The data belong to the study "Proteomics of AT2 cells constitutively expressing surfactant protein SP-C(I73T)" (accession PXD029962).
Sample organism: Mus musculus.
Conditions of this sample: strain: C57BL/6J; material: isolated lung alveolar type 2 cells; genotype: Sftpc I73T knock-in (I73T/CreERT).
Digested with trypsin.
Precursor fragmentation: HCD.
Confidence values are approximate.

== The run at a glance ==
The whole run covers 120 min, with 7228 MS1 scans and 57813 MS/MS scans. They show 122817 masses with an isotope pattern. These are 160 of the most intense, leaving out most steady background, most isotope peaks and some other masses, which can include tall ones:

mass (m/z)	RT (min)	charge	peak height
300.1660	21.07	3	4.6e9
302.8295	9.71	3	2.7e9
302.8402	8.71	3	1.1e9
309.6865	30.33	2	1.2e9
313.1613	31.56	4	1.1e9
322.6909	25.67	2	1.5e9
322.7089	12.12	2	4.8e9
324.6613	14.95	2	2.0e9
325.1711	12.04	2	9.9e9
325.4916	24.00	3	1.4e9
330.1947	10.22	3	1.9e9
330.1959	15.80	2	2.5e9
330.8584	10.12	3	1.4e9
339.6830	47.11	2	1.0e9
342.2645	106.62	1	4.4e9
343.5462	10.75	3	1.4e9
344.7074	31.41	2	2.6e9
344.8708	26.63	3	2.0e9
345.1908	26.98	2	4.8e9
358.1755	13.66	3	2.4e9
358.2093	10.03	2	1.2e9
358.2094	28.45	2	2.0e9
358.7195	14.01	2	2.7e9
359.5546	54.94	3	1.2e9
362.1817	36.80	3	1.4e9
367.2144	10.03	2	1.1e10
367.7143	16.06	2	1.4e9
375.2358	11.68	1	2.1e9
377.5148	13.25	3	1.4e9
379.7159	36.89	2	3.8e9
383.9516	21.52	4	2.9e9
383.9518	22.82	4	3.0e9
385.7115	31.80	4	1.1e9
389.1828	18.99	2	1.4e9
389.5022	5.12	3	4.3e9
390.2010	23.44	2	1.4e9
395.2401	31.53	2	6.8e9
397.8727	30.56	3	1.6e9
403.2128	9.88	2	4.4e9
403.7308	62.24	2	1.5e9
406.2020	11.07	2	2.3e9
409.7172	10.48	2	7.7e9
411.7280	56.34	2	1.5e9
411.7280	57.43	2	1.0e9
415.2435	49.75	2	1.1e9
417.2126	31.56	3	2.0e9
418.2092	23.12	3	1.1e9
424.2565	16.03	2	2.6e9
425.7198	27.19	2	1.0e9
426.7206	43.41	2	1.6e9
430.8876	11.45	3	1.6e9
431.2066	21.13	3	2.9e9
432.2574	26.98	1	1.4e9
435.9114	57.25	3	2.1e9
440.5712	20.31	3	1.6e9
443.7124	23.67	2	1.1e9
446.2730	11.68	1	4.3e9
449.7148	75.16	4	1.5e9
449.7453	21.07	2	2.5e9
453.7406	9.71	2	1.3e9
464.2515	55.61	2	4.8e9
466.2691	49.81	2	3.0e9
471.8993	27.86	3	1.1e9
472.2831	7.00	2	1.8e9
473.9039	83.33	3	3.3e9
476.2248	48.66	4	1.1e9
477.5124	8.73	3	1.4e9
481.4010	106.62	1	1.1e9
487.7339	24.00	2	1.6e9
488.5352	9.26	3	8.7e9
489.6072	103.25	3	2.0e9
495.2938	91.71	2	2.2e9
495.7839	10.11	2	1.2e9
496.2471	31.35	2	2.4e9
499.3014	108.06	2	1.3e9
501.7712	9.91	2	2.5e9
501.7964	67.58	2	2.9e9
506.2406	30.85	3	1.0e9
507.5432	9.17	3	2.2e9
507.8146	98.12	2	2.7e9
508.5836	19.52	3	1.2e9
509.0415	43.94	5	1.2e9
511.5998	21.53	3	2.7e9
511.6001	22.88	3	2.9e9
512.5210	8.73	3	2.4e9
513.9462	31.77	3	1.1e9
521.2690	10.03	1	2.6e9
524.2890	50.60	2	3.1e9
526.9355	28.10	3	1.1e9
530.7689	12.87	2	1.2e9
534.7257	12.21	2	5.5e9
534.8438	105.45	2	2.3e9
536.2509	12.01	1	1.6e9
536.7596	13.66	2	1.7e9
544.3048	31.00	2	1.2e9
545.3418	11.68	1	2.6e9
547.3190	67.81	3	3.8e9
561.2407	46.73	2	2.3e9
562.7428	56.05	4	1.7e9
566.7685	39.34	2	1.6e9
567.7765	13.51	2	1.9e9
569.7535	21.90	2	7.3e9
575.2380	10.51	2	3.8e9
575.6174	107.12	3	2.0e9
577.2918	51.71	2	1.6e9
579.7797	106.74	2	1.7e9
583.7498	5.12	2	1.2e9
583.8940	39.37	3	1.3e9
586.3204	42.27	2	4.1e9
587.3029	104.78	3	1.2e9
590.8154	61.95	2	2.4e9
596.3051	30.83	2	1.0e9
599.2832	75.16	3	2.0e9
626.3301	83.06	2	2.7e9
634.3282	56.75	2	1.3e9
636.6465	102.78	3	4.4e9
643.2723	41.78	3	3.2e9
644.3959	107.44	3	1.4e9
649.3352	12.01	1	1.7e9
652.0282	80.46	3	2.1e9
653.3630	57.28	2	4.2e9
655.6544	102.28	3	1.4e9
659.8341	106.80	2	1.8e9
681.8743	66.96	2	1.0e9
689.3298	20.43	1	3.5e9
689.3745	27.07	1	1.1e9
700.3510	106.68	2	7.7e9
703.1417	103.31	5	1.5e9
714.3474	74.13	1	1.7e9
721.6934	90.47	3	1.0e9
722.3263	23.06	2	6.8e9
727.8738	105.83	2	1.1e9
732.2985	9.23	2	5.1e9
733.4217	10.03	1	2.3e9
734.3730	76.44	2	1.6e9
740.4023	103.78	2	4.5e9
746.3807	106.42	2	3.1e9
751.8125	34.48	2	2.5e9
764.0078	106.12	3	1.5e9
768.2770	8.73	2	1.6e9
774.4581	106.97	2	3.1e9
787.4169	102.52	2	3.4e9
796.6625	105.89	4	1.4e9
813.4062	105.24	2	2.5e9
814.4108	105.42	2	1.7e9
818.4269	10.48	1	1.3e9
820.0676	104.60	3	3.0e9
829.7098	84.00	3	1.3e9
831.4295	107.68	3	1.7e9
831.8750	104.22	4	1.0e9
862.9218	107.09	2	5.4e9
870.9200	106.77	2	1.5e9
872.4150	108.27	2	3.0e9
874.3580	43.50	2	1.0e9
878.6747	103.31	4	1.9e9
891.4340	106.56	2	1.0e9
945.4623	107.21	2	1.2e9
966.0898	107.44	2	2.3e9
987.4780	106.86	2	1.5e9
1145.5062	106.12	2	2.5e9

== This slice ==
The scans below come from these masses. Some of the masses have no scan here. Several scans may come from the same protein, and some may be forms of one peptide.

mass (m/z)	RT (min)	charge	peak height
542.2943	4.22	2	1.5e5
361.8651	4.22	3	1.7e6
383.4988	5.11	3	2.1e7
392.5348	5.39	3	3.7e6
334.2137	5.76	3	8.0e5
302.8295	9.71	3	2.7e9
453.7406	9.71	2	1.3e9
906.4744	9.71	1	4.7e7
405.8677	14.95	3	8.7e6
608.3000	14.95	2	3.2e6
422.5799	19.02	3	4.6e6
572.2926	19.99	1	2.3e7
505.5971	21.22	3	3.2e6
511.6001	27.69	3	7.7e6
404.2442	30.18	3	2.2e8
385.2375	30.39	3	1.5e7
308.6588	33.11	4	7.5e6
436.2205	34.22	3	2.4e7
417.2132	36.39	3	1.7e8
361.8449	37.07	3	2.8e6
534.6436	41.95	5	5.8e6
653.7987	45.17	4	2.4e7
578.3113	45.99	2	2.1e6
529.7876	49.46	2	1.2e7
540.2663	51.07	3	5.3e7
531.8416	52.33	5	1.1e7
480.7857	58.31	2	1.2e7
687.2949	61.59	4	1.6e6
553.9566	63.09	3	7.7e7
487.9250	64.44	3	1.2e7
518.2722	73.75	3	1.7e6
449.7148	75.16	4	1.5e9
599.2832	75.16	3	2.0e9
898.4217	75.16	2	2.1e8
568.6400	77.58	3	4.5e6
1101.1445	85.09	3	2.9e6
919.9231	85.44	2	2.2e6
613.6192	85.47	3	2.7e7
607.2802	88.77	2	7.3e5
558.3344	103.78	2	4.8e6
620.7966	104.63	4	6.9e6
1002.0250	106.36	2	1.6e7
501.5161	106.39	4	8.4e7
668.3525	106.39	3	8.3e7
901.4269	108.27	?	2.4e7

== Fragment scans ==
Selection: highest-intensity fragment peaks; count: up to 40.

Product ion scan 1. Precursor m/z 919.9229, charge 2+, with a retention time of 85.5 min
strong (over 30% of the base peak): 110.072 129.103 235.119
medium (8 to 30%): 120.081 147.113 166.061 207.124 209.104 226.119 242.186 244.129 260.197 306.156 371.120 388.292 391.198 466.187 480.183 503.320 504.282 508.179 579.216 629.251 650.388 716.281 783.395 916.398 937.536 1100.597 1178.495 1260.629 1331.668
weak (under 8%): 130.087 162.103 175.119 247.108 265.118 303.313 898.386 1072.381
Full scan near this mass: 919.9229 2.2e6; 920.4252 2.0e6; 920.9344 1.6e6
ID: [Carbamyl]-DDPHAC[Carbamidomethyl]YSTVFDKLK (90%)
Explained peaks:
| m/z | ion |
|---|---|
| 129.103 | y1-H2O |
| 110.072 | imm H |
| 260.197 | y2 |
| 388.292 | y3 |
| 508.179 | b4 |
| 1331.668 | y11 |
| 579.216 | b5 |
| 306.156 | internal PHA |
| 120.081 | imm F |
| 650.388 | y5 |
| 1260.629 | y10 |
| 147.113 | y1 |
| 391.198 | internal FDK |
| 480.183 | a4 |
| 466.187 | internal PHAC[Carbamidomethyl] |
| 503.320 | y4 |
| 783.395 | y13++ |
| 937.536 | y8 |
| 1100.597 | y9 |
| 504.282 | internal FDKL |
| 629.251 | internal PHAC[Carbamidomethyl]Y |
| 242.186 | y2-H2O |
| 371.120 | b3 |
| 716.281 | internal PHAC[Carbamidomethyl]YS |
| 130.087 | y1-NH3 |
| 1072.381 | b9-H2O |

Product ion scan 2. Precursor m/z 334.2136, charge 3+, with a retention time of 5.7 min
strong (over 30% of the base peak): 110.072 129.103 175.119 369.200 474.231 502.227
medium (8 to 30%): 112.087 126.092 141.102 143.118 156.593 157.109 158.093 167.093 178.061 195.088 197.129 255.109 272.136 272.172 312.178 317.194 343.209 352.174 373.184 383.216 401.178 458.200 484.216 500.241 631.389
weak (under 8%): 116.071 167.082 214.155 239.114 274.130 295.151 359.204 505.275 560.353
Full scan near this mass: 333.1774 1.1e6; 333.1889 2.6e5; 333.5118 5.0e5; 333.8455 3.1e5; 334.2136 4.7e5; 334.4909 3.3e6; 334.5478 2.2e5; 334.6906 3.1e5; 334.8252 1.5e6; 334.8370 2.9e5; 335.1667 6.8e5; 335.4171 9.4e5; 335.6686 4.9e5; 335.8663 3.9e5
ID: KQLATK[Methyl]AAR (85%)
Explained peaks:
| m/z | ion |
|---|---|
| 175.119 | y1 |
| 158.093 | y1-NH3 |
| 631.389 | y6 |
| 317.194 | y3 |
| 157.109 | y1-H2O |
| 112.087 | imm R-NH3 |
| 560.353 | y5 |

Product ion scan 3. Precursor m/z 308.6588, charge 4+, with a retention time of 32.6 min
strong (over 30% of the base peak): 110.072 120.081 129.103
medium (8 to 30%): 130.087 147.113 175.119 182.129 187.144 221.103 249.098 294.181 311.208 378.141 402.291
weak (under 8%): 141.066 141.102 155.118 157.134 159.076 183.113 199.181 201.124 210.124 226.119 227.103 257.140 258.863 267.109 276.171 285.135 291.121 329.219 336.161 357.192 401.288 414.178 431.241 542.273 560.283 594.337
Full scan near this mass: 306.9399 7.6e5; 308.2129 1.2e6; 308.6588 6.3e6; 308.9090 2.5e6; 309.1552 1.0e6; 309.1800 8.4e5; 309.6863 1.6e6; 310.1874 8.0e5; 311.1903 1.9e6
ID: FKDLGE[Dehydrated]EHFK (60%); FKD[Dehydrated]LGEEHFK (15%); FKDLGEE[Dehydrated]HFK (10%)
Positional isomers that this scan does not fully resolve.
Explained peaks, assuming the first:
| m/z | ion |
|---|---|
| 120.081 | imm F |
| 129.103 | y1-H2O |
| 110.072 | imm H |
| 130.087 | y1-NH3 |
| 147.113 | y1 |
| 294.181 | y2 |
| 249.098 | internal EH-H2O |
| 378.141 | internal E[Dehydrated]EH |
| 285.135 | internal HF |
| 267.109 | internal EH |
| 276.171 | b2 |
| 336.161 | y5++ |
| 257.140 | internal HF-CO |
| 414.178 | internal EHF |
| 560.283 | y4 |
| 542.273 | y4-H2O |
| 431.241 | y3 |

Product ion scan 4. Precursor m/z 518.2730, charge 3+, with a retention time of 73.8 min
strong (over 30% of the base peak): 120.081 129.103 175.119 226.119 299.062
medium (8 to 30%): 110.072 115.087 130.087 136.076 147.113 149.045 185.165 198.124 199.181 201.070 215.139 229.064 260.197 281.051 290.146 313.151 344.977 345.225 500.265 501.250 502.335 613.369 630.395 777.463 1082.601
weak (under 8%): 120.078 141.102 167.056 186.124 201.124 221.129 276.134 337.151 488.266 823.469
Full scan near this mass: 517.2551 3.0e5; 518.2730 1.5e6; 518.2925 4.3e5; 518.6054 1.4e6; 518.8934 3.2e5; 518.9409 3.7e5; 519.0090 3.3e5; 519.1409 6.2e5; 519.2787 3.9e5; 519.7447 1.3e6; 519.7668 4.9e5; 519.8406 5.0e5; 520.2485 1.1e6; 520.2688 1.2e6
ID: MNPQSAFFQGK[Carbamidomethyl]LK (75%)
Explained peaks:
| m/z | ion |
|---|---|
| 120.081 | imm F |
| 129.103 | y1-H2O |
| 502.335 | y4 |
| 147.113 | y1 |
| 130.087 | y1-NH3 |
| 229.064 | b2-NH3 |
| 613.369 | y5-NH3 |
| 260.197 | y2 |
| 777.463 | y6 |
| 630.395 | y5 |
| 1082.601 | y9 |
| 313.151 | internal PQS |

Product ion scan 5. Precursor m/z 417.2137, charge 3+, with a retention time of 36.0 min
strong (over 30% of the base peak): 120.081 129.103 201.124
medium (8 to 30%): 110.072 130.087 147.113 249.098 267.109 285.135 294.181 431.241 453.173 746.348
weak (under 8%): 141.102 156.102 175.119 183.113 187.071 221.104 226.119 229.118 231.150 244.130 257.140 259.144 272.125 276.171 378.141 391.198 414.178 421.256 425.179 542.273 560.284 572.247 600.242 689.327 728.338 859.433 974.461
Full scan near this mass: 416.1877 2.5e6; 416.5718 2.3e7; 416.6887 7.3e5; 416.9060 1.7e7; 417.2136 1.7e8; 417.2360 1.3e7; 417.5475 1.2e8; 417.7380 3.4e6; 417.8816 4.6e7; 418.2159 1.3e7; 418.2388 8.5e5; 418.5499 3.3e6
ID: FKDLGEEHFK (99%)
Explained peaks:
| m/z | ion |
|---|---|
| 120.081 | imm F |
| 129.103 | y1-H2O |
| 201.124 | internal DL-CO |
| 746.348 | y6 |
| 110.072 | imm H |
| 294.181 | y2 |
| 431.241 | y3 |
| 249.098 | internal EH-H2O |
| 453.173 | internal GEEH |
| 285.135 | internal HF |
| 147.113 | y1 |
| 267.109 | internal EH |
| 130.087 | y1-NH3 |
| 276.171 | b2 |
| 257.140 | internal HF-CO |
| 560.284 | y4 |
| 414.178 | internal EHF |
| 974.461 | y8 |
| 391.198 | b3 |
| 542.273 | y4-H2O |
| 689.327 | y5 |
| 229.118 | internal DL |
| 728.338 | y6-H2O |
| 244.130 | b4-NH3++ |
| 187.071 | internal GE |
| 859.433 | y7 |
| 259.144 | b2-NH3 |

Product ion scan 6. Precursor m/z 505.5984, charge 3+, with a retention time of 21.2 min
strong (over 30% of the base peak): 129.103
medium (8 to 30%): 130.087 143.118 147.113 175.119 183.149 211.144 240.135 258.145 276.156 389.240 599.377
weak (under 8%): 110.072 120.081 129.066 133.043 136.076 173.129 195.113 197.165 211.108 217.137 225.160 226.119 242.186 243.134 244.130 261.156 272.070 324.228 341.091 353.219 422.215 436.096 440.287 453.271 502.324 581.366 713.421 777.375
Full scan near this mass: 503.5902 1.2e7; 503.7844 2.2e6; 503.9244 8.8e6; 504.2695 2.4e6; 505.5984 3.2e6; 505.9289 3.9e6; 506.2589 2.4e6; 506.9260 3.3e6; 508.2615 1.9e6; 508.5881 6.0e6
ID: LKE[Dehydrated]C[Carbamidomethyl]C[Carbamidomethyl]DKPLLEK (50%); LKEC[Carbamidomethyl]C[Carbamidomethyl]D[Dehydrated]KPLLEK (40%)
Positional isomers that this scan does not fully resolve.
Explained peaks, assuming the first:
| m/z | ion |
|---|---|
| 129.103 | y1-H2O |
| 147.113 | y1 |
| 130.087 | y1-NH3 |
| 258.145 | y2-H2O |
| 599.377 | y5 |
| 389.240 | y3 |
| 276.156 | y2 |
| 324.228 | internal PLL |
| 242.186 | b2 |
| 225.160 | b2-NH3 |
| 133.043 | imm C(cam) |
| 581.366 | y5-H2O |
| 453.271 | internal PLLE |
| 353.219 | b3 |
| 502.324 | y4 |
| 436.096 | internal C[Carbamidomethyl]C[Carbamidomethyl]D |

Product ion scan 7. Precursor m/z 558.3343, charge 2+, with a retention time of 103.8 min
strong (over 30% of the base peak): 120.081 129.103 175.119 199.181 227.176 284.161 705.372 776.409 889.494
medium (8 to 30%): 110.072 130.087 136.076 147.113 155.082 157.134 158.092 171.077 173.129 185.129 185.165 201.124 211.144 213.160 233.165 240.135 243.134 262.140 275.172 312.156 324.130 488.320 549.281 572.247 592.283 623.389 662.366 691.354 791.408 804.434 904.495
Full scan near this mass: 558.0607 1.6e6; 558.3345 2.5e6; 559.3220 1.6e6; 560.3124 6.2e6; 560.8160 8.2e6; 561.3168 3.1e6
ID: LLLAGC[Carbamidomethyl]SLLR (99%)
Explained peaks:
| m/z | ion |
|---|---|
| 199.181 | a2 |
| 776.409 | y7 |
| 889.494 | y8 |
| 227.176 | b2 |
| 705.372 | y6 |
| 175.119 | y1 |
| 173.129 | internal SL-CO |
| 201.124 | internal SL |
| 157.134 | internal LA-CO |
| 488.320 | y4 |
| 158.092 | y1-NH3 |
| 185.129 | internal LA |
Further peaks fit a co-eluting peptide: VLIEILC[Carbamidomethyl]TR/2 at m/z 558.83, with b2 213.160, y4 549.281, y5 662.366, y6 791.408, y7 904.495

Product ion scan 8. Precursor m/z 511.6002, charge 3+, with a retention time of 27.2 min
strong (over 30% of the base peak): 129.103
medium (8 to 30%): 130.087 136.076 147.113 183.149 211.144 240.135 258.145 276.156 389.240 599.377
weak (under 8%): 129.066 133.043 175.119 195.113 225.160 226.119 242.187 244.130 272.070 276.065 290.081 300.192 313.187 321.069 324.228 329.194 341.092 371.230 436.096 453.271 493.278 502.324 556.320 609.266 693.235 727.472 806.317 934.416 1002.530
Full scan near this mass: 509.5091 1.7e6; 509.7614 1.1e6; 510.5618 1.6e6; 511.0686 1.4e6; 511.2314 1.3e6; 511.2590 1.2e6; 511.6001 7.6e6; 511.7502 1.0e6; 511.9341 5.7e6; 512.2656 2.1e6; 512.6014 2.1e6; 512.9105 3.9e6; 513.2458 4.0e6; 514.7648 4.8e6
ID: LKEC[Carbamidomethyl]C[Carbamidomethyl]DKPLLEK (99%)
Explained peaks:
| m/z | ion |
|---|---|
| 129.103 | y1-H2O |
| 599.377 | y5 |
| 130.087 | y1-NH3 |
| 258.145 | y2-H2O |
| 147.113 | y1 |
| 389.240 | y3 |
| 276.156 | y2 |
| 453.271 | internal PLLE |
| 133.043 | imm C(cam) |
| 324.228 | internal PLL |
| 727.472 | y6 |
| 502.324 | y4 |
| 242.187 | b2 |
| 1002.530 | y8 |
| 436.096 | internal C[Carbamidomethyl]C[Carbamidomethyl]D |
| 806.317 | b6 |
| 371.230 | b3 |
| 300.192 | y5++ |
| 225.160 | b2-NH3 |
| 934.416 | b7 |

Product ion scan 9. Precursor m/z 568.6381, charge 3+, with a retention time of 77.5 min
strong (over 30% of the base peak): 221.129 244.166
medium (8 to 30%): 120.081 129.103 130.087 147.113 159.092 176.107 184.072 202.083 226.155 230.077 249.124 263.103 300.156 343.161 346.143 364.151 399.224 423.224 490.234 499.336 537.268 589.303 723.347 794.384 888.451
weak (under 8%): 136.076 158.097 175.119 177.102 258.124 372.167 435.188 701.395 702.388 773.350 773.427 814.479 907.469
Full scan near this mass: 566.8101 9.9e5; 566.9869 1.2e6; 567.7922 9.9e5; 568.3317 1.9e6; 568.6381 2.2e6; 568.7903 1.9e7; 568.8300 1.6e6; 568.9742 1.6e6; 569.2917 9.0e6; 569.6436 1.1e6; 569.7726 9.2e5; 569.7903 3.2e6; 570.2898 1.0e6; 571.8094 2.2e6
ID: QIAEAYDVLSDPVKR (90%)
Explained peaks:
| m/z | ion |
|---|---|
| 499.336 | y4 |
| 399.224 | y7-NH3++ |
| 136.076 | imm Y |
| 773.350 | b7-H2O |
| 701.395 | y6 |
| 814.479 | y7 |
| 175.119 | y1 |
Further peaks fit a co-eluting peptide: NDIAWNFEK/2 at m/z 568.77, with y1 147.113, b2 230.077, b3 343.161, y3 423.224, y4 537.268, y5 723.347, y6 794.384, y7 907.469

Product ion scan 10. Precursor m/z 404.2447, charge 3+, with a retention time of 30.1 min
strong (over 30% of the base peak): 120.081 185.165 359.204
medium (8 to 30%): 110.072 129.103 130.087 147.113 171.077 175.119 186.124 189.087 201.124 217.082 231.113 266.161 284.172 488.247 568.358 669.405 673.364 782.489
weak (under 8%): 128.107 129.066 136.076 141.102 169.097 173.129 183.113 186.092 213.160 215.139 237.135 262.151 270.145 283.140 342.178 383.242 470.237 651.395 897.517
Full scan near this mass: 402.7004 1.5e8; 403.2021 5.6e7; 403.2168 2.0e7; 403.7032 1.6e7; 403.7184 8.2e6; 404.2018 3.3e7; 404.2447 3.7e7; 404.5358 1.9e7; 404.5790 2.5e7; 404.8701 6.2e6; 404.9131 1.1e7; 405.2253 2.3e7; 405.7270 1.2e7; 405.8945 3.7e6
ID: no confident match

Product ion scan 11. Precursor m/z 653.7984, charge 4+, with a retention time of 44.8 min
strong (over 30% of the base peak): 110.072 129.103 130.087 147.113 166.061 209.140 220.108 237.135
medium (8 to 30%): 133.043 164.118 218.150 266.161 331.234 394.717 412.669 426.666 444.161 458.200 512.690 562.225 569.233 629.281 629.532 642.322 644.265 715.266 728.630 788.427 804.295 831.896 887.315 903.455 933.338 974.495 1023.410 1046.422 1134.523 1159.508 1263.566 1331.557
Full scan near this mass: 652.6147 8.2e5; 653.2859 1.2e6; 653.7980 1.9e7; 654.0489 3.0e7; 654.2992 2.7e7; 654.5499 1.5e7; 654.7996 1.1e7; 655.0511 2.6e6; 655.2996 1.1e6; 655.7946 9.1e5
ID: VHKEC[Carbamidomethyl]C[Carbamidomethyl]HGDLLEC[Carbamidomethyl]ADDRADLAK (90%)
Explained peaks:
| m/z | ion |
|---|---|
| 110.072 | imm H |
| 237.135 | b2 |
| 129.103 | y1-H2O |
| 130.087 | y1-NH3 |
| 147.113 | y1 |
| 209.140 | a2 |
| 331.234 | y3 |
| 458.200 | internal ADDR |
| 218.150 | y2 |
| 394.717 | y7++ |
| 1134.523 | y10 |
| 1263.566 | y11 |
| 788.427 | y7 |
| 562.225 | b9++ |
| 903.455 | y8 |
| 266.161 | internal HK |
| 133.043 | imm C(cam) |
| 974.495 | y9 |

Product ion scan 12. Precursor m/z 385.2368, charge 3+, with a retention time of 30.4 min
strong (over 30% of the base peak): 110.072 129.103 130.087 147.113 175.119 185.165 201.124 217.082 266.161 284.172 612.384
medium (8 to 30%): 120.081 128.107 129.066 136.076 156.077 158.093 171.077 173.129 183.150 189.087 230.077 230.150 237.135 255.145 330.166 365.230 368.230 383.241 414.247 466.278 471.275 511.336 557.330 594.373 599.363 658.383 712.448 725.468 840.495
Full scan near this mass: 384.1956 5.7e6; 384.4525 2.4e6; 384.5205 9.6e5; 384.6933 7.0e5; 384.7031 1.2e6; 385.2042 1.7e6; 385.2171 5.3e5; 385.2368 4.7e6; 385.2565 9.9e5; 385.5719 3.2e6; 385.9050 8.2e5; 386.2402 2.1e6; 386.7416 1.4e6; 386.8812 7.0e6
ID: LVTDLTKVHK (99%)
Explained peaks:
| m/z | ion |
|---|---|
| 185.165 | a2 |
| 129.103 | y1-H2O |
| 266.161 | y2-H2O |
| 284.172 | y2 |
| 612.384 | y5 |
| 110.072 | imm H |
| 147.113 | y1 |
| 130.087 | y1-NH3 |
| 725.468 | y6 |
| 383.241 | y3 |
| 840.495 | y7 |
| 594.373 | y5-H2O |
| 511.336 | y4 |
| 365.230 | y3-H2O |
| 471.275 | y8++ |
| 466.278 | internal TKVH |
| 330.166 | internal TDL |

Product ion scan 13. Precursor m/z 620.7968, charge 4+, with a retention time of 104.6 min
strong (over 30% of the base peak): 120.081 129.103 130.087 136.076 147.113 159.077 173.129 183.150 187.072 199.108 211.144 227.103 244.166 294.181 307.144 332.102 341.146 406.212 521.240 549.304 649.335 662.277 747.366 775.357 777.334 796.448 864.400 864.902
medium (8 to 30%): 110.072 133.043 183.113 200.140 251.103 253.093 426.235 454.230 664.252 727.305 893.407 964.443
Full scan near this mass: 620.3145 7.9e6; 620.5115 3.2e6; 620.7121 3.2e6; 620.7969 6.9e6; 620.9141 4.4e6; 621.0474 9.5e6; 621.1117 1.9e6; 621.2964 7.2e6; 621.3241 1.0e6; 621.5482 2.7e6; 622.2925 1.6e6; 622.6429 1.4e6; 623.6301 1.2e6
ID: DAIPENLPPLTADFAEDKDVC[Carbamidomethyl]K + a sodium ion in place of a proton (+21.982 Da) (site open) (40%)
Explained peaks:
| m/z | ion |
|---|---|
| 129.103 | y1-H2O |
| 747.366 | a7 |
| 662.277 | b6 |
| 120.081 | imm F |
| 307.144 | y2 |
| 775.357 | b7 |
| 147.113 | y1 |
| 159.077 | a2 |
| 187.072 | b2 |
| 521.240 | y4 |
| 130.087 | y1-NH3 |
| 406.212 | y3 |
| 649.335 | y5 |
| 964.443 | y8 |
| 133.043 | imm C(cam) |
| 893.407 | y7 |

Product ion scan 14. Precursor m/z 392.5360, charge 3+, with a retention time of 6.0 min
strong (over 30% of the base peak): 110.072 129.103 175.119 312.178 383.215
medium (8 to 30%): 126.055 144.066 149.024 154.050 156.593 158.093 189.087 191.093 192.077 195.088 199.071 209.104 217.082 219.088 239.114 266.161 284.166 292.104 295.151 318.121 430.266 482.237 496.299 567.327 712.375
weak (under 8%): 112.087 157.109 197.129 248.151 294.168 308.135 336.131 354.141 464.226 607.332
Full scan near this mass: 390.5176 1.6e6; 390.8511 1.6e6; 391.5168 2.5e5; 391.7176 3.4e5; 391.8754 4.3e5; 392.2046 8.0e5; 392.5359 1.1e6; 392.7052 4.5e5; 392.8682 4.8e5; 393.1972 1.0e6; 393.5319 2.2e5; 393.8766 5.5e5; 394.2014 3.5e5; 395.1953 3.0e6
ID: unknown

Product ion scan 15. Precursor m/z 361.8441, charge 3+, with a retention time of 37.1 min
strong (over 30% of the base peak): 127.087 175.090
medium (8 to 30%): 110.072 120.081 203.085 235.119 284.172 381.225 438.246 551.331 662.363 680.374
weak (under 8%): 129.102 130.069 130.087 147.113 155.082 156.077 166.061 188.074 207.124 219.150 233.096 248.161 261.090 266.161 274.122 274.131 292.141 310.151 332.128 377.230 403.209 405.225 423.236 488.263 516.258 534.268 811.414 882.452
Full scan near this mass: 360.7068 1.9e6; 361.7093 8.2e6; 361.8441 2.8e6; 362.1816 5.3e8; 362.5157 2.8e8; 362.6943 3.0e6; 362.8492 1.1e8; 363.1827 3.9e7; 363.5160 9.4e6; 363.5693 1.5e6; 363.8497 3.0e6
ID: not identified

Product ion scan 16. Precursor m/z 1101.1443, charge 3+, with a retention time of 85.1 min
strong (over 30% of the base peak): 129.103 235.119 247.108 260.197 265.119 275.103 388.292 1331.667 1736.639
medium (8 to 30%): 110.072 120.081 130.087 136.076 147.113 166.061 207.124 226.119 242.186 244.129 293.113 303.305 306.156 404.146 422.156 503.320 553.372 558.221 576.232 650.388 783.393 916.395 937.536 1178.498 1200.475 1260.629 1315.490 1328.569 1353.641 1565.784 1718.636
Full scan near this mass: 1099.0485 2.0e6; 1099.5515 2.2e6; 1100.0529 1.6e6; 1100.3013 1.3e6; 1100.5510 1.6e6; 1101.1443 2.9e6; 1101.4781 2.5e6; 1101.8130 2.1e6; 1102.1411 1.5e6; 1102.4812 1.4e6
ID: EYEATLEEC[Carbamidomethyl]C[Carbamidomethyl]AKDDPHAC[Carbamidomethyl]YSTVFDKLK with a sodium ion in place of a proton (+21.982 Da); the site is not settled (40%)
Explained peaks:
| m/z | ion |
|---|---|
| 235.119 | internal PH |
| 129.103 | y1-H2O |
| 265.119 | a2 |
| 1736.639 | b14 |
| 1331.667 | y11 |
| 388.292 | y3 |
| 275.103 | b2-H2O |
| 260.197 | y2 |
| 1260.629 | y10 |
| 293.113 | b2 |
| 110.072 | imm H |
| 136.076 | imm Y |
| 650.388 | y5 |
| 783.393 | y13++ |
| 244.129 | internal KD |
| 404.146 | b3-H2O |
| 422.156 | b3 |
| 147.113 | y1 |
| 1565.784 | y13 |
| 1718.636 | b14-H2O |
| 207.124 | internal PH-CO |
| 576.232 | b5-H2O |
| 120.081 | imm F |
| 503.320 | y4 |
| 306.156 | internal PHA |
| 937.536 | y8 |
| 130.087 | y1-NH3 |
| 242.186 | y2-H2O |

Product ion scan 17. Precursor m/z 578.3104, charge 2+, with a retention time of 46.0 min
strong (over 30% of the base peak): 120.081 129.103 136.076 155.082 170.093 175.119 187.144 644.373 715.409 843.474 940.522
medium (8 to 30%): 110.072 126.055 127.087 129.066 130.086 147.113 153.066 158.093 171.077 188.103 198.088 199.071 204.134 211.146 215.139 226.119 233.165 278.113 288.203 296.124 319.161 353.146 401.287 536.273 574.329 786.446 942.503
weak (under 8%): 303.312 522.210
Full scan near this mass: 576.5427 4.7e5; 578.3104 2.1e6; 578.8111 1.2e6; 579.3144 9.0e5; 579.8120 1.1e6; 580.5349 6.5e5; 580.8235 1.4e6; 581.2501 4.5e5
ID: QSPGAANELLR (99%)
Explained peaks:
| m/z | ion |
|---|---|
| 940.522 | y9 |
| 843.474 | y8 |
| 175.119 | y1 |
| 155.082 | internal PG |
| 715.409 | y6 |
| 644.373 | y5 |
| 198.088 | b2-H2O |
| 226.119 | internal PGA |
| 401.287 | y3 |
| 786.446 | y7 |
| 188.103 | a2 |
| 129.066 | internal GA |
| 353.146 | b4-NH3 |
| 199.071 | b2-NH3 |
| 127.087 | internal PG-CO |
| 288.203 | y2 |
| 158.093 | y1-NH3 |
| 296.124 | b3-NH3 |

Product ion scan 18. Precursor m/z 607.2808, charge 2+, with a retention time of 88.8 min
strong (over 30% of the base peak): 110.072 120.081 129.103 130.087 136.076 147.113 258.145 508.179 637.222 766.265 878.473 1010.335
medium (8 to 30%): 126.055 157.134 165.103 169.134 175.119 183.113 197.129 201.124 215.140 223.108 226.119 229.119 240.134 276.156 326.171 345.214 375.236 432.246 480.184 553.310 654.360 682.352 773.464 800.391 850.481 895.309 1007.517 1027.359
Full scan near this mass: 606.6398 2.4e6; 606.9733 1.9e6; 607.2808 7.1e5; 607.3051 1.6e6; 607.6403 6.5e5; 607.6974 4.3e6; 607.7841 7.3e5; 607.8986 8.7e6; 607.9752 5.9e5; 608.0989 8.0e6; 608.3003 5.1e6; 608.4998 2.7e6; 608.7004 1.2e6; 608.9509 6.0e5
ID: YSYFYDLSR (90%)
Explained peaks:
| m/z | ion |
|---|---|
| 136.076 | imm Y |
| 120.081 | imm F |
| 175.119 | y1 |
| 223.108 | a2 |
| 375.236 | y3 |
| 800.391 | y6 |

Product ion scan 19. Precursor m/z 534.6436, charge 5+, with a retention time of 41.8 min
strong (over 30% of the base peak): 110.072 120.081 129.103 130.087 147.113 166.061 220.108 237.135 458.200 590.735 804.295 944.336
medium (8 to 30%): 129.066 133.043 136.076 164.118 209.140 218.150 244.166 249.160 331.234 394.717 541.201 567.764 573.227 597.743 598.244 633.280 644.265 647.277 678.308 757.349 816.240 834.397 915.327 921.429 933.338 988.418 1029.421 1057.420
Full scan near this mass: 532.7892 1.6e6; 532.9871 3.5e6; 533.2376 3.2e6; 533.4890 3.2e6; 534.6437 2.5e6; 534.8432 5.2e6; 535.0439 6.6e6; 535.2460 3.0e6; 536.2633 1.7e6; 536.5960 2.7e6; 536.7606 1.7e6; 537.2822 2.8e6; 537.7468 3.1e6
ID: VHK[Carbamidomethyl]EC[Carbamidomethyl]C[Carbamidomethyl]HGDLLEC[Carbamidomethyl]ADDRADLAK (20%); VHKEC[Carbamidomethyl]C[Carbamidomethyl]H[Carbamidomethyl]GDLLEC[Carbamidomethyl]ADDRADLAK (15%)
Positional isomers that this scan does not fully resolve.
Explained peaks, assuming the first:
| m/z | ion |
|---|---|
| 237.135 | b2 |
| 129.103 | y1-H2O |
| 110.072 | imm H |
| 147.113 | y1 |
| 130.087 | y1-NH3 |
| 590.735 | b9++ |
| 458.200 | internal ADDR |
| 218.150 | y2 |
| 331.234 | y3 |
| 209.140 | a2 |
| 394.717 | y7++ |
| 567.764 | y10++ |
| 647.277 | b10++ |
| 133.043 | imm C(cam) |

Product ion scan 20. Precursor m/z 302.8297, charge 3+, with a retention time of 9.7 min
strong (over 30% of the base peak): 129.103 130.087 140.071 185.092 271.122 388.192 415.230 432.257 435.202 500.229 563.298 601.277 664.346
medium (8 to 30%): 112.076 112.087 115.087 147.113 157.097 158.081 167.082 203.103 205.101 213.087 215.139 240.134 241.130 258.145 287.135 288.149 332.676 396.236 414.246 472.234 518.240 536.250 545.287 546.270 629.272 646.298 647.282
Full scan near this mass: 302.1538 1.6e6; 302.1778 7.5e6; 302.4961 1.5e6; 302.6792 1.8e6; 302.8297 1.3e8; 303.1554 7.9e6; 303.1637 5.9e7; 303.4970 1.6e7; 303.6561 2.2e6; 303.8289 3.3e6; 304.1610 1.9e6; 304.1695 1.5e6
ID: IETMREK (99%)
Explained peaks:
| m/z | ion |
|---|---|
| 563.298 | y4 |
| 129.103 | y1-H2O |
| 432.257 | y3 |
| 130.087 | y1-NH3 |
| 664.346 | y5 |
| 388.192 | y6-H2O++ |
| 415.230 | y3-NH3 |
| 546.270 | y4-NH3 |
| 518.240 | internal ETMR |
| 147.113 | y1 |
| 545.287 | y4-H2O |
| 215.139 | a2 |
| 258.145 | y2-H2O |
| 414.246 | y3-H2O |
| 332.676 | y5++ |
| 288.149 | internal MR |
| 112.087 | imm R-NH3 |

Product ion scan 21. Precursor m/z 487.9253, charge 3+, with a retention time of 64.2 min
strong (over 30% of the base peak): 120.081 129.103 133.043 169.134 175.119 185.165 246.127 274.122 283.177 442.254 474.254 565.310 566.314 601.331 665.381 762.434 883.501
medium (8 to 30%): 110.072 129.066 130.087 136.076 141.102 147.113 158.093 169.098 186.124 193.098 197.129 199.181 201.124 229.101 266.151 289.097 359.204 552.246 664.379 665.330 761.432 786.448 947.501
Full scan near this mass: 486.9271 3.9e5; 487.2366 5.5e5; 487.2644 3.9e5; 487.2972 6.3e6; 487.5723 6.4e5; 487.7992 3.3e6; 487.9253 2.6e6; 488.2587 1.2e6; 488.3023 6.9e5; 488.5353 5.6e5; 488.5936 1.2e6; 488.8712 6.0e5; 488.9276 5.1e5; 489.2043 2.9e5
ID: GAC[Carbamidomethyl]LLPK[Carbamidomethyl]IETM[Oxidation]R (40%)
Explained peaks:
| m/z | ion |
|---|---|
| 133.043 | imm C(cam) |
| 883.501 | y7-CH4SO |
| 601.331 | y5-CH4SO |
| 175.119 | y1 |
| 442.254 | y7-CH4SO++ |
| 474.254 | y7++ |
| 289.097 | b3 |
| 665.330 | y5 |
| 947.501 | y7 |
| 129.066 | b2 |
| 786.448 | y6-CH4SO |
| 552.246 | y4 |
| 359.204 | y3-CH4SO |
| 158.093 | y1-NH3 |

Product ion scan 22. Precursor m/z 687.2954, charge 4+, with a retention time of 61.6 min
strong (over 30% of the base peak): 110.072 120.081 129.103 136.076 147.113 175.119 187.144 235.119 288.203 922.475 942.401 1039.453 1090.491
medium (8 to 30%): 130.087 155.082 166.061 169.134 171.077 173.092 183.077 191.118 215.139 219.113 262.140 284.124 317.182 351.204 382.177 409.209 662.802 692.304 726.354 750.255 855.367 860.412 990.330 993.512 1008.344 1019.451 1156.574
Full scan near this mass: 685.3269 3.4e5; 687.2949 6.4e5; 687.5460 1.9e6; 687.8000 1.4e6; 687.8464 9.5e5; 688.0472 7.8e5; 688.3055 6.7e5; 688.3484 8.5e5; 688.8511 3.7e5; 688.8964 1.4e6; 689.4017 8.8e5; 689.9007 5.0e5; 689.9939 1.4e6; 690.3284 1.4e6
ID: EATLEEC[Carbamidomethyl]C[Carbamidomethyl]AKDDPHAC[Carbamidomethyl]YSTVFDK (90%)
Explained peaks:
| m/z | ion |
|---|---|
| 120.081 | imm F |
| 136.076 | imm Y |
| 129.103 | y1-H2O |
| 1090.491 | y9 |
| 147.113 | y1 |
| 110.072 | imm H |
| 409.209 | y3 |
| 262.140 | y2 |
| 173.092 | a2 |
| 130.087 | y1-NH3 |
| 1019.451 | y8 |
| 284.124 | b3-H2O |
| 662.802 | y11++ |
| 183.077 | b2-H2O |

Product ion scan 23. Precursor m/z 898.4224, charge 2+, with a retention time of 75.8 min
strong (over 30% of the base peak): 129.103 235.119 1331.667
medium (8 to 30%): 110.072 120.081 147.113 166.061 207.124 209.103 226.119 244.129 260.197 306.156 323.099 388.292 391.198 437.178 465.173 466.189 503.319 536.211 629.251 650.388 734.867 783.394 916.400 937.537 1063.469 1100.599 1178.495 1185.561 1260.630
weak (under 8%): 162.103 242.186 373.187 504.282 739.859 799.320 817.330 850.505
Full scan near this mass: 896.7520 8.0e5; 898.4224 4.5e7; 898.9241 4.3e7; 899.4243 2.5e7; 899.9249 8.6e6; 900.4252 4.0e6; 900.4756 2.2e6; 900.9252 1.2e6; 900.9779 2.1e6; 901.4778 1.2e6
Relative to scan 1, the neutral mass is about 43.00 Da lighter. Shared peaks include that scan's y3, y4, y5, y8, y9, y10, y11 and y13++. Shifted by that mass: scan 1's b4 to 465.173, b5 to 536.211.
ID: DDPHAC[Carbamidomethyl]YSTVFDKLK (99%)
Explained peaks:
| m/z | ion |
|---|---|
| 129.103 | y1-H2O |
| 1331.667 | y11 |
| 110.072 | imm H |
| 388.292 | y3 |
| 465.173 | b4 |
| 260.197 | y2 |
| 1260.630 | y10 |
| 783.394 | y13++ |
| 437.178 | a4 |
| 306.156 | internal PHA |
| 650.388 | y5 |
| 734.867 | y12++ |
| 536.211 | b5 |
| 937.537 | y8 |
| 503.319 | y4 |
| 147.113 | y1 |
| 120.081 | imm F |
| 629.251 | internal PHAC[Carbamidomethyl]Y |
| 1100.599 | y9 |
| 466.189 | internal PHAC[Carbamidomethyl] |
| 391.198 | internal FDK |
| 242.186 | y2-H2O |
| 504.282 | internal FDKL |
| 850.505 | y7 |

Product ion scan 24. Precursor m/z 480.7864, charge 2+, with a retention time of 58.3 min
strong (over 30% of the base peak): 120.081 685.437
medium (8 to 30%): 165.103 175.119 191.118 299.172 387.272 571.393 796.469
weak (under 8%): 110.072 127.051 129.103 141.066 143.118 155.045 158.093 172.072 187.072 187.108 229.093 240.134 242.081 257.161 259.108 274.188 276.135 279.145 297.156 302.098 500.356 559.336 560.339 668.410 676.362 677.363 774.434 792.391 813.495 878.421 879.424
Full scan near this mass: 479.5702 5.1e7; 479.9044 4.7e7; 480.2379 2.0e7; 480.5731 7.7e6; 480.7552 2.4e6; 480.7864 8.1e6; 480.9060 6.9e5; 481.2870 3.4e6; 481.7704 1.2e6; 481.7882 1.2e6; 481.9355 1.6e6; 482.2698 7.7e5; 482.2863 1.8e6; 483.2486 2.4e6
ID: FQNALLVR (35%); FQNAILVR (30%); FQNALIVR (30%)
The sequence fits with Ile and with Leu.
Explained peaks, assuming the first:
| m/z | ion |
|---|---|
| 120.081 | imm F |
| 685.437 | y6 |
| 175.119 | y1 |
| 571.393 | y5 |
| 796.469 | y7-NH3 |
| 387.272 | y3 |
| 299.172 | internal NAL |
| 500.356 | y4 |
| 276.135 | b2 |
| 274.188 | y2 |
| 259.108 | b2-NH3 |
| 257.161 | y2-NH3 |
| 668.410 | y6-NH3 |
| 158.093 | y1-NH3 |
| 813.495 | y7 |

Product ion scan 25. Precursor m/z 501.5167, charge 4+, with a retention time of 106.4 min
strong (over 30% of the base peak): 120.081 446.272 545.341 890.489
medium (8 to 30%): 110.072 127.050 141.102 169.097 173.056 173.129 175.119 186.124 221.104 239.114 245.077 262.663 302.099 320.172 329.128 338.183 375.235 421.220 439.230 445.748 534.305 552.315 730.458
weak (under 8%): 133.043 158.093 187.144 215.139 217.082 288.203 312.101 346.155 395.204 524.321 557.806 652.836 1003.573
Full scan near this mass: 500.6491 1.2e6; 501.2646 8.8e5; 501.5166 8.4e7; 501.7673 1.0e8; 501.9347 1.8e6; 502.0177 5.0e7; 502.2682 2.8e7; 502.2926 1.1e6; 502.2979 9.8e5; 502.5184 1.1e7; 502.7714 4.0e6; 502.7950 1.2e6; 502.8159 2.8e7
ID: SLHTLFGDELC[Carbamidomethyl]K[Carbamidomethyl]VASLR (90%)
Explained peaks:
| m/z | ion |
|---|---|
| 120.081 | imm F |
| 446.272 | y4 |
| 545.341 | y5 |
| 890.489 | y7 |
| 421.220 | b4-H2O |
| 110.072 | imm H |
| 730.458 | y6 |
| 375.235 | y3 |
| 439.230 | b4 |
| 175.119 | y1 |
| 534.305 | b5-H2O |
| 338.183 | b3 |
| 445.748 | y7++ |
| 239.114 | internal HT |
| 173.056 | internal GD |
| 221.104 | internal HT-H2O |
| 302.099 | internal GDE |
| 173.129 | a2 |
| 320.172 | b3-H2O |
| 552.315 | b5 |
| 245.077 | internal DE |
| 215.139 | internal TL |
| 346.155 | internal C[Carbamidomethyl]K[Carbamidomethyl] |
| 133.043 | imm C(cam) |
| 652.836 | y11++ |
| 217.082 | internal DE-CO |
| 288.203 | y2 |
| 1003.573 | y8 |
| 524.321 | a5 |
| 557.806 | y9-H2O++ |
| 187.144 | internal TL-CO |
| 158.093 | y1-NH3 |

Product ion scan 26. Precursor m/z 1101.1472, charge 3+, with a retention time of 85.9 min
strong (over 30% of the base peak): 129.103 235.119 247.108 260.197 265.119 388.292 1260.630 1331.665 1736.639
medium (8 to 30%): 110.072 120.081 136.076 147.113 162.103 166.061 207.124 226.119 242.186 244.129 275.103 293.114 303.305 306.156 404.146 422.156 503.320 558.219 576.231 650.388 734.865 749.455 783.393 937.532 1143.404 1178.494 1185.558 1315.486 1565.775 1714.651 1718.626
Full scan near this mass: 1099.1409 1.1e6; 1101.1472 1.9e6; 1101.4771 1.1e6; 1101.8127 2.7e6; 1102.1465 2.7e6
Compared with scan 23, this peptide measures about 1505.59 Da heavier. The peaks in common include that scan's y3, y4, y5, y8, y10, y11, y12++ and y13++.
ID: EYEATLEEC[Carbamidomethyl]C[Carbamidomethyl]AKDDPHAC[Carbamidomethyl]YSTVFDKLK, carrying a sodium ion in place of a proton (+21.982 Da) at an undetermined site (90%)
Explained peaks:
| m/z | ion |
|---|---|
| 235.119 | internal PH |
| 129.103 | y1-H2O |
| 265.119 | a2 |
| 1736.639 | b14 |
| 1331.665 | y11 |
| 388.292 | y3 |
| 260.197 | y2 |
| 1260.630 | y10 |
| 136.076 | imm Y |
| 275.103 | b2-H2O |
| 783.393 | y13++ |
| 404.146 | b3-H2O |
| 244.129 | internal KD |
| 110.072 | imm H |
| 293.114 | b2 |
| 650.388 | y5 |
| 576.231 | b5-H2O |
| 306.156 | internal PHA |
| 422.156 | b3 |
| 1718.626 | b14-H2O |
| 1565.775 | y13 |
| 734.865 | y12++ |
| 207.124 | internal PH-CO |
| 937.532 | y8 |
| 147.113 | y1 |
| 242.186 | y2-H2O |
| 503.320 | y4 |
| 749.455 | y6 |
| 120.081 | imm F |

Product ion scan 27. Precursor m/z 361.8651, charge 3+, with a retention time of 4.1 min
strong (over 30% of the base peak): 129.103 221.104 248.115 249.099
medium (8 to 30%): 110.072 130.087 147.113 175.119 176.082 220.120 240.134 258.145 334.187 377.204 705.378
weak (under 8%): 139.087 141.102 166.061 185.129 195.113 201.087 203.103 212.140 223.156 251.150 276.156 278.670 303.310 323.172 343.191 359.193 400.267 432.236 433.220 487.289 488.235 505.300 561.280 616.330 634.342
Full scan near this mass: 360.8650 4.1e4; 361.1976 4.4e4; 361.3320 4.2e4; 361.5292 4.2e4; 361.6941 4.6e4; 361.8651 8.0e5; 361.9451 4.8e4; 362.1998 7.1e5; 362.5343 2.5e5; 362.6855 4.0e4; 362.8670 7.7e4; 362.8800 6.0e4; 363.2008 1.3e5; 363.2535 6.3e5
ID: QHIAEKTEK (99%)
Explained peaks:
| m/z | ion |
|---|---|
| 129.103 | y1-H2O |
| 249.099 | b2-NH3 |
| 248.115 | b2-H2O |
| 110.072 | imm H |
| 147.113 | y1 |
| 377.204 | y3 |
| 130.087 | y1-NH3 |
| 258.145 | y2-H2O |
| 705.378 | y6 |
| 359.193 | y3-H2O |
| 433.220 | b4-NH3 |
| 276.156 | y2 |
| 432.236 | b4-H2O |
| 505.300 | y4 |
| 251.150 | internal HI |
| 223.156 | internal HI-CO |
| 616.330 | y5-H2O |
| 634.342 | y5 |
| 487.289 | y4-H2O |
| 201.087 | internal AE |
| 488.235 | internal EKTE |
| 185.129 | internal IA |
| 561.280 | b5-H2O |

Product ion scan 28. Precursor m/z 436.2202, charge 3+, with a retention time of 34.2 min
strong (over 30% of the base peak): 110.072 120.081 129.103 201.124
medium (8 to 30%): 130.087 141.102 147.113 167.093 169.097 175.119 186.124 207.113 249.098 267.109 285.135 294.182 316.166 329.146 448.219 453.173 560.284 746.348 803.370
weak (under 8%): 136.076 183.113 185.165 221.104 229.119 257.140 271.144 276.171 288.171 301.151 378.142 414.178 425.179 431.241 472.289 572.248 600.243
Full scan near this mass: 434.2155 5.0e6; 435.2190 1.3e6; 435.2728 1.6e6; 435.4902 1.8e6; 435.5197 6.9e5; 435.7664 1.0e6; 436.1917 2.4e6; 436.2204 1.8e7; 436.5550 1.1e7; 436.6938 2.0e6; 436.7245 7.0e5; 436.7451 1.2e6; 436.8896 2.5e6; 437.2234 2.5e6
ID: [Carbamidomethyl]-FKDLGEEHFK (40%); FK[Carbamidomethyl]DLGEEHFK (35%)
Positional isomers that this scan does not fully resolve.
Explained peaks, assuming the first:
| m/z | ion |
|---|---|
| 120.081 | imm F |
| 129.103 | y1-H2O |
| 201.124 | internal DL-CO |
| 110.072 | imm H |
| 294.182 | y2 |
| 746.348 | y6 |
| 448.219 | b3 |
| 147.113 | y1 |
| 249.098 | internal EH-H2O |
| 130.087 | y1-NH3 |
| 285.135 | internal HF |
| 267.109 | internal EH |
| 453.173 | internal GEEH |
| 316.166 | b2-NH3 |
| 560.284 | y4 |
| 431.241 | y3 |
| 276.171 | y2-H2O |
| 257.140 | internal HF-CO |
| 414.178 | internal EHF |
| 301.151 | b5-NH3++ |
| 229.119 | internal DL |

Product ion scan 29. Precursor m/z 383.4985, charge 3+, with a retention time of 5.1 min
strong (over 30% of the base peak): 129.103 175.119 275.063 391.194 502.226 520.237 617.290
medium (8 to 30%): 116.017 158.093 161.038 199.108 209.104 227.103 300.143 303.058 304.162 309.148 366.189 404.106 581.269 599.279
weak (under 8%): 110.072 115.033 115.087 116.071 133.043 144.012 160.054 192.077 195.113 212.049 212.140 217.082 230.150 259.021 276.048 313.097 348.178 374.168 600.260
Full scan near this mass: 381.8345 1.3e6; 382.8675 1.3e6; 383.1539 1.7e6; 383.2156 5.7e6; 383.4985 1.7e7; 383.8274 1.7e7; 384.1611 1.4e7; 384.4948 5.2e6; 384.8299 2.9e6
ID: C[Carbamidomethyl]C[Carbamidomethyl]T[Dehydrated]KPESER (85%)
Explained peaks:
| m/z | ion |
|---|---|
| 617.290 | y5 |
| 175.119 | y1 |
| 391.194 | y3 |
| 520.237 | y4 |
| 502.226 | y4-H2O |
| 303.058 | b2-H2O |
| 309.148 | y5++ |
| 158.093 | y1-NH3 |
| 599.279 | y5-H2O |
| 404.106 | b3 |
| 300.143 | y5-H2O++ |
| 199.108 | internal PE-CO |
| 227.103 | internal PE |
| 304.162 | y2 |
| 133.043 | a1 |
| 600.260 | y5-NH3 |
| 217.082 | internal ES |
| 212.140 | internal T[Dehydrated]K |
| 374.168 | y3-NH3 |

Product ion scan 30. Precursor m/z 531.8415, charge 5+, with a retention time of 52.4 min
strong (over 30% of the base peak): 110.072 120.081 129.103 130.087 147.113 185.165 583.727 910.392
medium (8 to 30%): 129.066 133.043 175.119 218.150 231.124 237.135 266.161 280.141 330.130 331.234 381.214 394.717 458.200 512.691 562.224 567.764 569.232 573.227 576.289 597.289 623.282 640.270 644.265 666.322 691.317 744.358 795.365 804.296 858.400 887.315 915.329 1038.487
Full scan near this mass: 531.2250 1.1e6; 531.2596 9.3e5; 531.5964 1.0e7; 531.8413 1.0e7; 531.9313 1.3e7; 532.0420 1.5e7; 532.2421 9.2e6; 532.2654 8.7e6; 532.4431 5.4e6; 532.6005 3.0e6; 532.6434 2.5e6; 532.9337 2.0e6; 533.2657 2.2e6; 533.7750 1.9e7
ID: [Carbamyl]-VHKEC[Carbamidomethyl]C[Carbamidomethyl]HGDLLEC[Carbamidomethyl]ADDRADLAK (30%)
Explained peaks:
| m/z | ion |
|---|---|
| 129.103 | y1-H2O |
| 110.072 | imm H |
| 583.727 | b9++ |
| 147.113 | y1 |
| 130.087 | y1-NH3 |
| 218.150 | y2 |
| 458.200 | internal ADDR |
| 567.764 | y10++ |
| 640.270 | b10++ |
| 331.234 | y3 |
| 280.141 | b2 |
| 394.717 | y7++ |
| 133.043 | imm C(cam) |
| 623.282 | y11-H2O++ |

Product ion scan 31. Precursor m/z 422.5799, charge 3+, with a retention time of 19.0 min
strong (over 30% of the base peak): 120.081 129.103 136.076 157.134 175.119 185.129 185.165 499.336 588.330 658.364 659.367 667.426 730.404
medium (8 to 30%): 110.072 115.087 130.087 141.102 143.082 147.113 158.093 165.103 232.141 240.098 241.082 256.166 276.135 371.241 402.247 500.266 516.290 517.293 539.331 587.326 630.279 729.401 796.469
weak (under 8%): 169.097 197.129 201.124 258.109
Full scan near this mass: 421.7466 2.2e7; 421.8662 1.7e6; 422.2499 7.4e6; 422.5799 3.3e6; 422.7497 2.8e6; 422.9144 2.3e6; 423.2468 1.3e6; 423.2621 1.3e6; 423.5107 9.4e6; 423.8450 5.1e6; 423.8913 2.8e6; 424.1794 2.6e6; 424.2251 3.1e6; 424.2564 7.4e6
ID: QVLEEIFFLK (70%)
Explained peaks:
| m/z | ion |
|---|---|
| 129.103 | y1-H2O |
| 667.426 | y5 |
| 120.081 | imm F |
| 147.113 | y1 |
| 130.087 | y1-NH3 |
| 796.469 | y6 |

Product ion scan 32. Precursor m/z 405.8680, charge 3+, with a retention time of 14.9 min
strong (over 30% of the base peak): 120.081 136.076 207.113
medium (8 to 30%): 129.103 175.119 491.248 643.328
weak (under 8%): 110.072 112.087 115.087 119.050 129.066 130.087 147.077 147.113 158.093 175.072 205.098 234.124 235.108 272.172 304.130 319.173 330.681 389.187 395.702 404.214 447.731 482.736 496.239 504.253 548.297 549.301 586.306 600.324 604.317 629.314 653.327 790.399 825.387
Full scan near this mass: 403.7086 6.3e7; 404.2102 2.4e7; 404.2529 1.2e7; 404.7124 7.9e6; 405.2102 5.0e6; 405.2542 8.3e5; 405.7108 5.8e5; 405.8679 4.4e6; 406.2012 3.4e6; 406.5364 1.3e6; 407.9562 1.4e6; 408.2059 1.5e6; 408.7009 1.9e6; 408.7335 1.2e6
ID: AYSSFGGGR[Methyl]GSR (85%)
Explained peaks:
| m/z | ion |
|---|---|
| 136.076 | imm Y |
| 207.113 | a2 |
| 120.081 | imm F |
| 491.248 | y10++ |
| 175.119 | y1 |
| 643.328 | y7-NH3 |
| 235.108 | b2 |
| 404.214 | y8++ |
| 447.731 | y9++ |
| 330.681 | y7++ |
| 319.173 | y3 |
| 147.077 | internal SS-CO |
| 586.306 | y6-NH3 |
| 175.072 | internal SS |
| 158.093 | y1-NH3 |
| 790.399 | y8-NH3 |
| 304.130 | b3-H2O |
| 112.087 | imm R-NH3 |
| 395.702 | y8-NH3++ |
| 482.736 | y10-NH3++ |
| 205.098 | internal FG |

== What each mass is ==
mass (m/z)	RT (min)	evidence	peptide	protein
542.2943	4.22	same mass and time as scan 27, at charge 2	QHIAEKTEK	Niban2
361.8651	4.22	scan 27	QHIAEKTEK	Niban2
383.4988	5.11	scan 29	C[Carbamidomethyl]C[Carbamidomethyl]T[Dehydrated]KPESER	ALB of Bos taurus, a contaminant
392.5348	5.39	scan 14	unknown	-
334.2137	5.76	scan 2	KQLATK[Methyl]AAR	H3c1 (or a close relative)
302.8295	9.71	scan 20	IETMREK	ALB of Bos taurus, a contaminant
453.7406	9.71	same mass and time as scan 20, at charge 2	IETMREK	ALB of Bos taurus, a contaminant
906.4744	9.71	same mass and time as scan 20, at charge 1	IETMREK	ALB of Bos taurus, a contaminant
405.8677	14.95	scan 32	AYSSFGGGR[Methyl]GSR	Eif4h
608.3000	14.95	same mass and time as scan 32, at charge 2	AYSSFGGGR[Methyl]GSR	Eif4h
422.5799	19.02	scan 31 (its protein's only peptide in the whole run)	QVLEEIFFLK (uncertain)	Smg1, if the peptide is right (rests on one peptide)
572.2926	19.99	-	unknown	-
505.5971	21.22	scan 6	LKE[Dehydrated]C[Carbamidomethyl]C[Carbamidomethyl]DKPLLEK (site uncertain)	ALB of Bos taurus, a contaminant
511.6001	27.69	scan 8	LKEC[Carbamidomethyl]C[Carbamidomethyl]DKPLLEK	ALB of Bos taurus, a contaminant
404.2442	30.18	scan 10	unknown	-
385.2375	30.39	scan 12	LVTDLTKVHK	ALB of Bos taurus, a contaminant
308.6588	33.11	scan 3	FKDLGE[Dehydrated]EHFK (site uncertain)	ALB of Bos taurus, a contaminant
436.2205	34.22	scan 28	[Carbamidomethyl]-FKDLGEEHFK (only a guess)	ALB of Bos taurus, a contaminant, if the peptide is right
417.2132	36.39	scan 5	FKDLGEEHFK	ALB of Bos taurus, a contaminant
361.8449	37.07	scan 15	unknown	-
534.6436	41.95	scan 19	VHK[Carbamidomethyl]EC[Carbamidomethyl]C[Carbamidomethyl]HGDLLEC[Carbamidomethyl]ADDRADLAK (only a guess)	ALB of Bos taurus, a contaminant, if the peptide is right
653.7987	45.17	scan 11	VHKEC[Carbamidomethyl]C[Carbamidomethyl]HGDLLEC[Carbamidomethyl]ADDRADLAK	ALB of Bos taurus, a contaminant
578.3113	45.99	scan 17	QSPGAANELLR	Nbas
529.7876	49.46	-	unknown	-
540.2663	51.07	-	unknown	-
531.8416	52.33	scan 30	[Carbamyl]-VHKEC[Carbamidomethyl]C[Carbamidomethyl]HGDLLEC[Carbamidomethyl]ADDRADLAK (only a guess)	ALB of Bos taurus, a contaminant, if the peptide is right
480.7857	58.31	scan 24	FQNALLVR (I or L uncertain)	ALB of Bos taurus, a contaminant
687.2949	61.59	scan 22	EATLEEC[Carbamidomethyl]C[Carbamidomethyl]AKDDPHAC[Carbamidomethyl]YSTVFDK	ALB of Bos taurus, a contaminant
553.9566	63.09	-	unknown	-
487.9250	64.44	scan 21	GAC[Carbamidomethyl]LLPK[Carbamidomethyl]IETM[Oxidation]R (only a guess)	ALB of Bos taurus, a contaminant, if the peptide is right
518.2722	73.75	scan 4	MNPQSAFFQGK[Carbamidomethyl]LK (uncertain)	Scp2, if the peptide is right
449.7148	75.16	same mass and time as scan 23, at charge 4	DDPHAC[Carbamidomethyl]YSTVFDKLK	ALB of Bos taurus, a contaminant
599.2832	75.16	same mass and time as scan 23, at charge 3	DDPHAC[Carbamidomethyl]YSTVFDKLK	ALB of Bos taurus, a contaminant
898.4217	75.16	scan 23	DDPHAC[Carbamidomethyl]YSTVFDKLK	ALB of Bos taurus, a contaminant
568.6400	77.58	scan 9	QIAEAYDVLSDPVKR	Dnajb13
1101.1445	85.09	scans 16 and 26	EYEATLEEC[Carbamidomethyl]C[Carbamidomethyl]AKDDPHAC[Carbamidomethyl]YSTVFDKLK + a sodium ion in place of a proton (+21.982 Da) (site open)	ALB of Bos taurus, a contaminant
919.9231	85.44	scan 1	[Carbamyl]-DDPHAC[Carbamidomethyl]YSTVFDKLK	ALB of Bos taurus, a contaminant
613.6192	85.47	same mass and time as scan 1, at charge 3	[Carbamyl]-DDPHAC[Carbamidomethyl]YSTVFDKLK	ALB of Bos taurus, a contaminant
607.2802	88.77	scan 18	YSYFYDLSR	Nbas
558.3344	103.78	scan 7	LLLAGC[Carbamidomethyl]SLLR	Tmem176a
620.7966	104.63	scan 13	DAIPENLPPLTADFAEDKDVC[Carbamidomethyl]K, carrying a sodium ion in place of a proton (+21.982 Da) at an undetermined site (only a guess)	ALB of Bos taurus, a contaminant, if the peptide is right
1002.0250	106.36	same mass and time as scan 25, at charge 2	SLHTLFGDELC[Carbamidomethyl]K[Carbamidomethyl]VASLR	ALB of Bos taurus, a contaminant
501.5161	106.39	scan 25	SLHTLFGDELC[Carbamidomethyl]K[Carbamidomethyl]VASLR	ALB of Bos taurus, a contaminant
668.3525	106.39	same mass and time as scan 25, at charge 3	SLHTLFGDELC[Carbamidomethyl]K[Carbamidomethyl]VASLR	ALB of Bos taurus, a contaminant
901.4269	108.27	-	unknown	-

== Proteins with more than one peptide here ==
- Scans 1, 3, 5, 6, 8, 11, 12, 20, 22, 23, 24, 25, 26 and 29: 11 peptides of Albumin (ALB, P02769, Bos taurus), a common contaminant. These scans cover residues 35-44, 89-105, 205-211, 257-285, 298-309, 375-401, 426-433 and 460-468 of its 607 residues. Scans 13, 16, 19, 21, 28 and 30 may belong here too.
- Scans 17 and 18: 2 peptides of Neuroblastoma amplified sequence (Nbas, E9Q411). These scans cover residues 944-954 and 1972-1980 of its 2356 residues.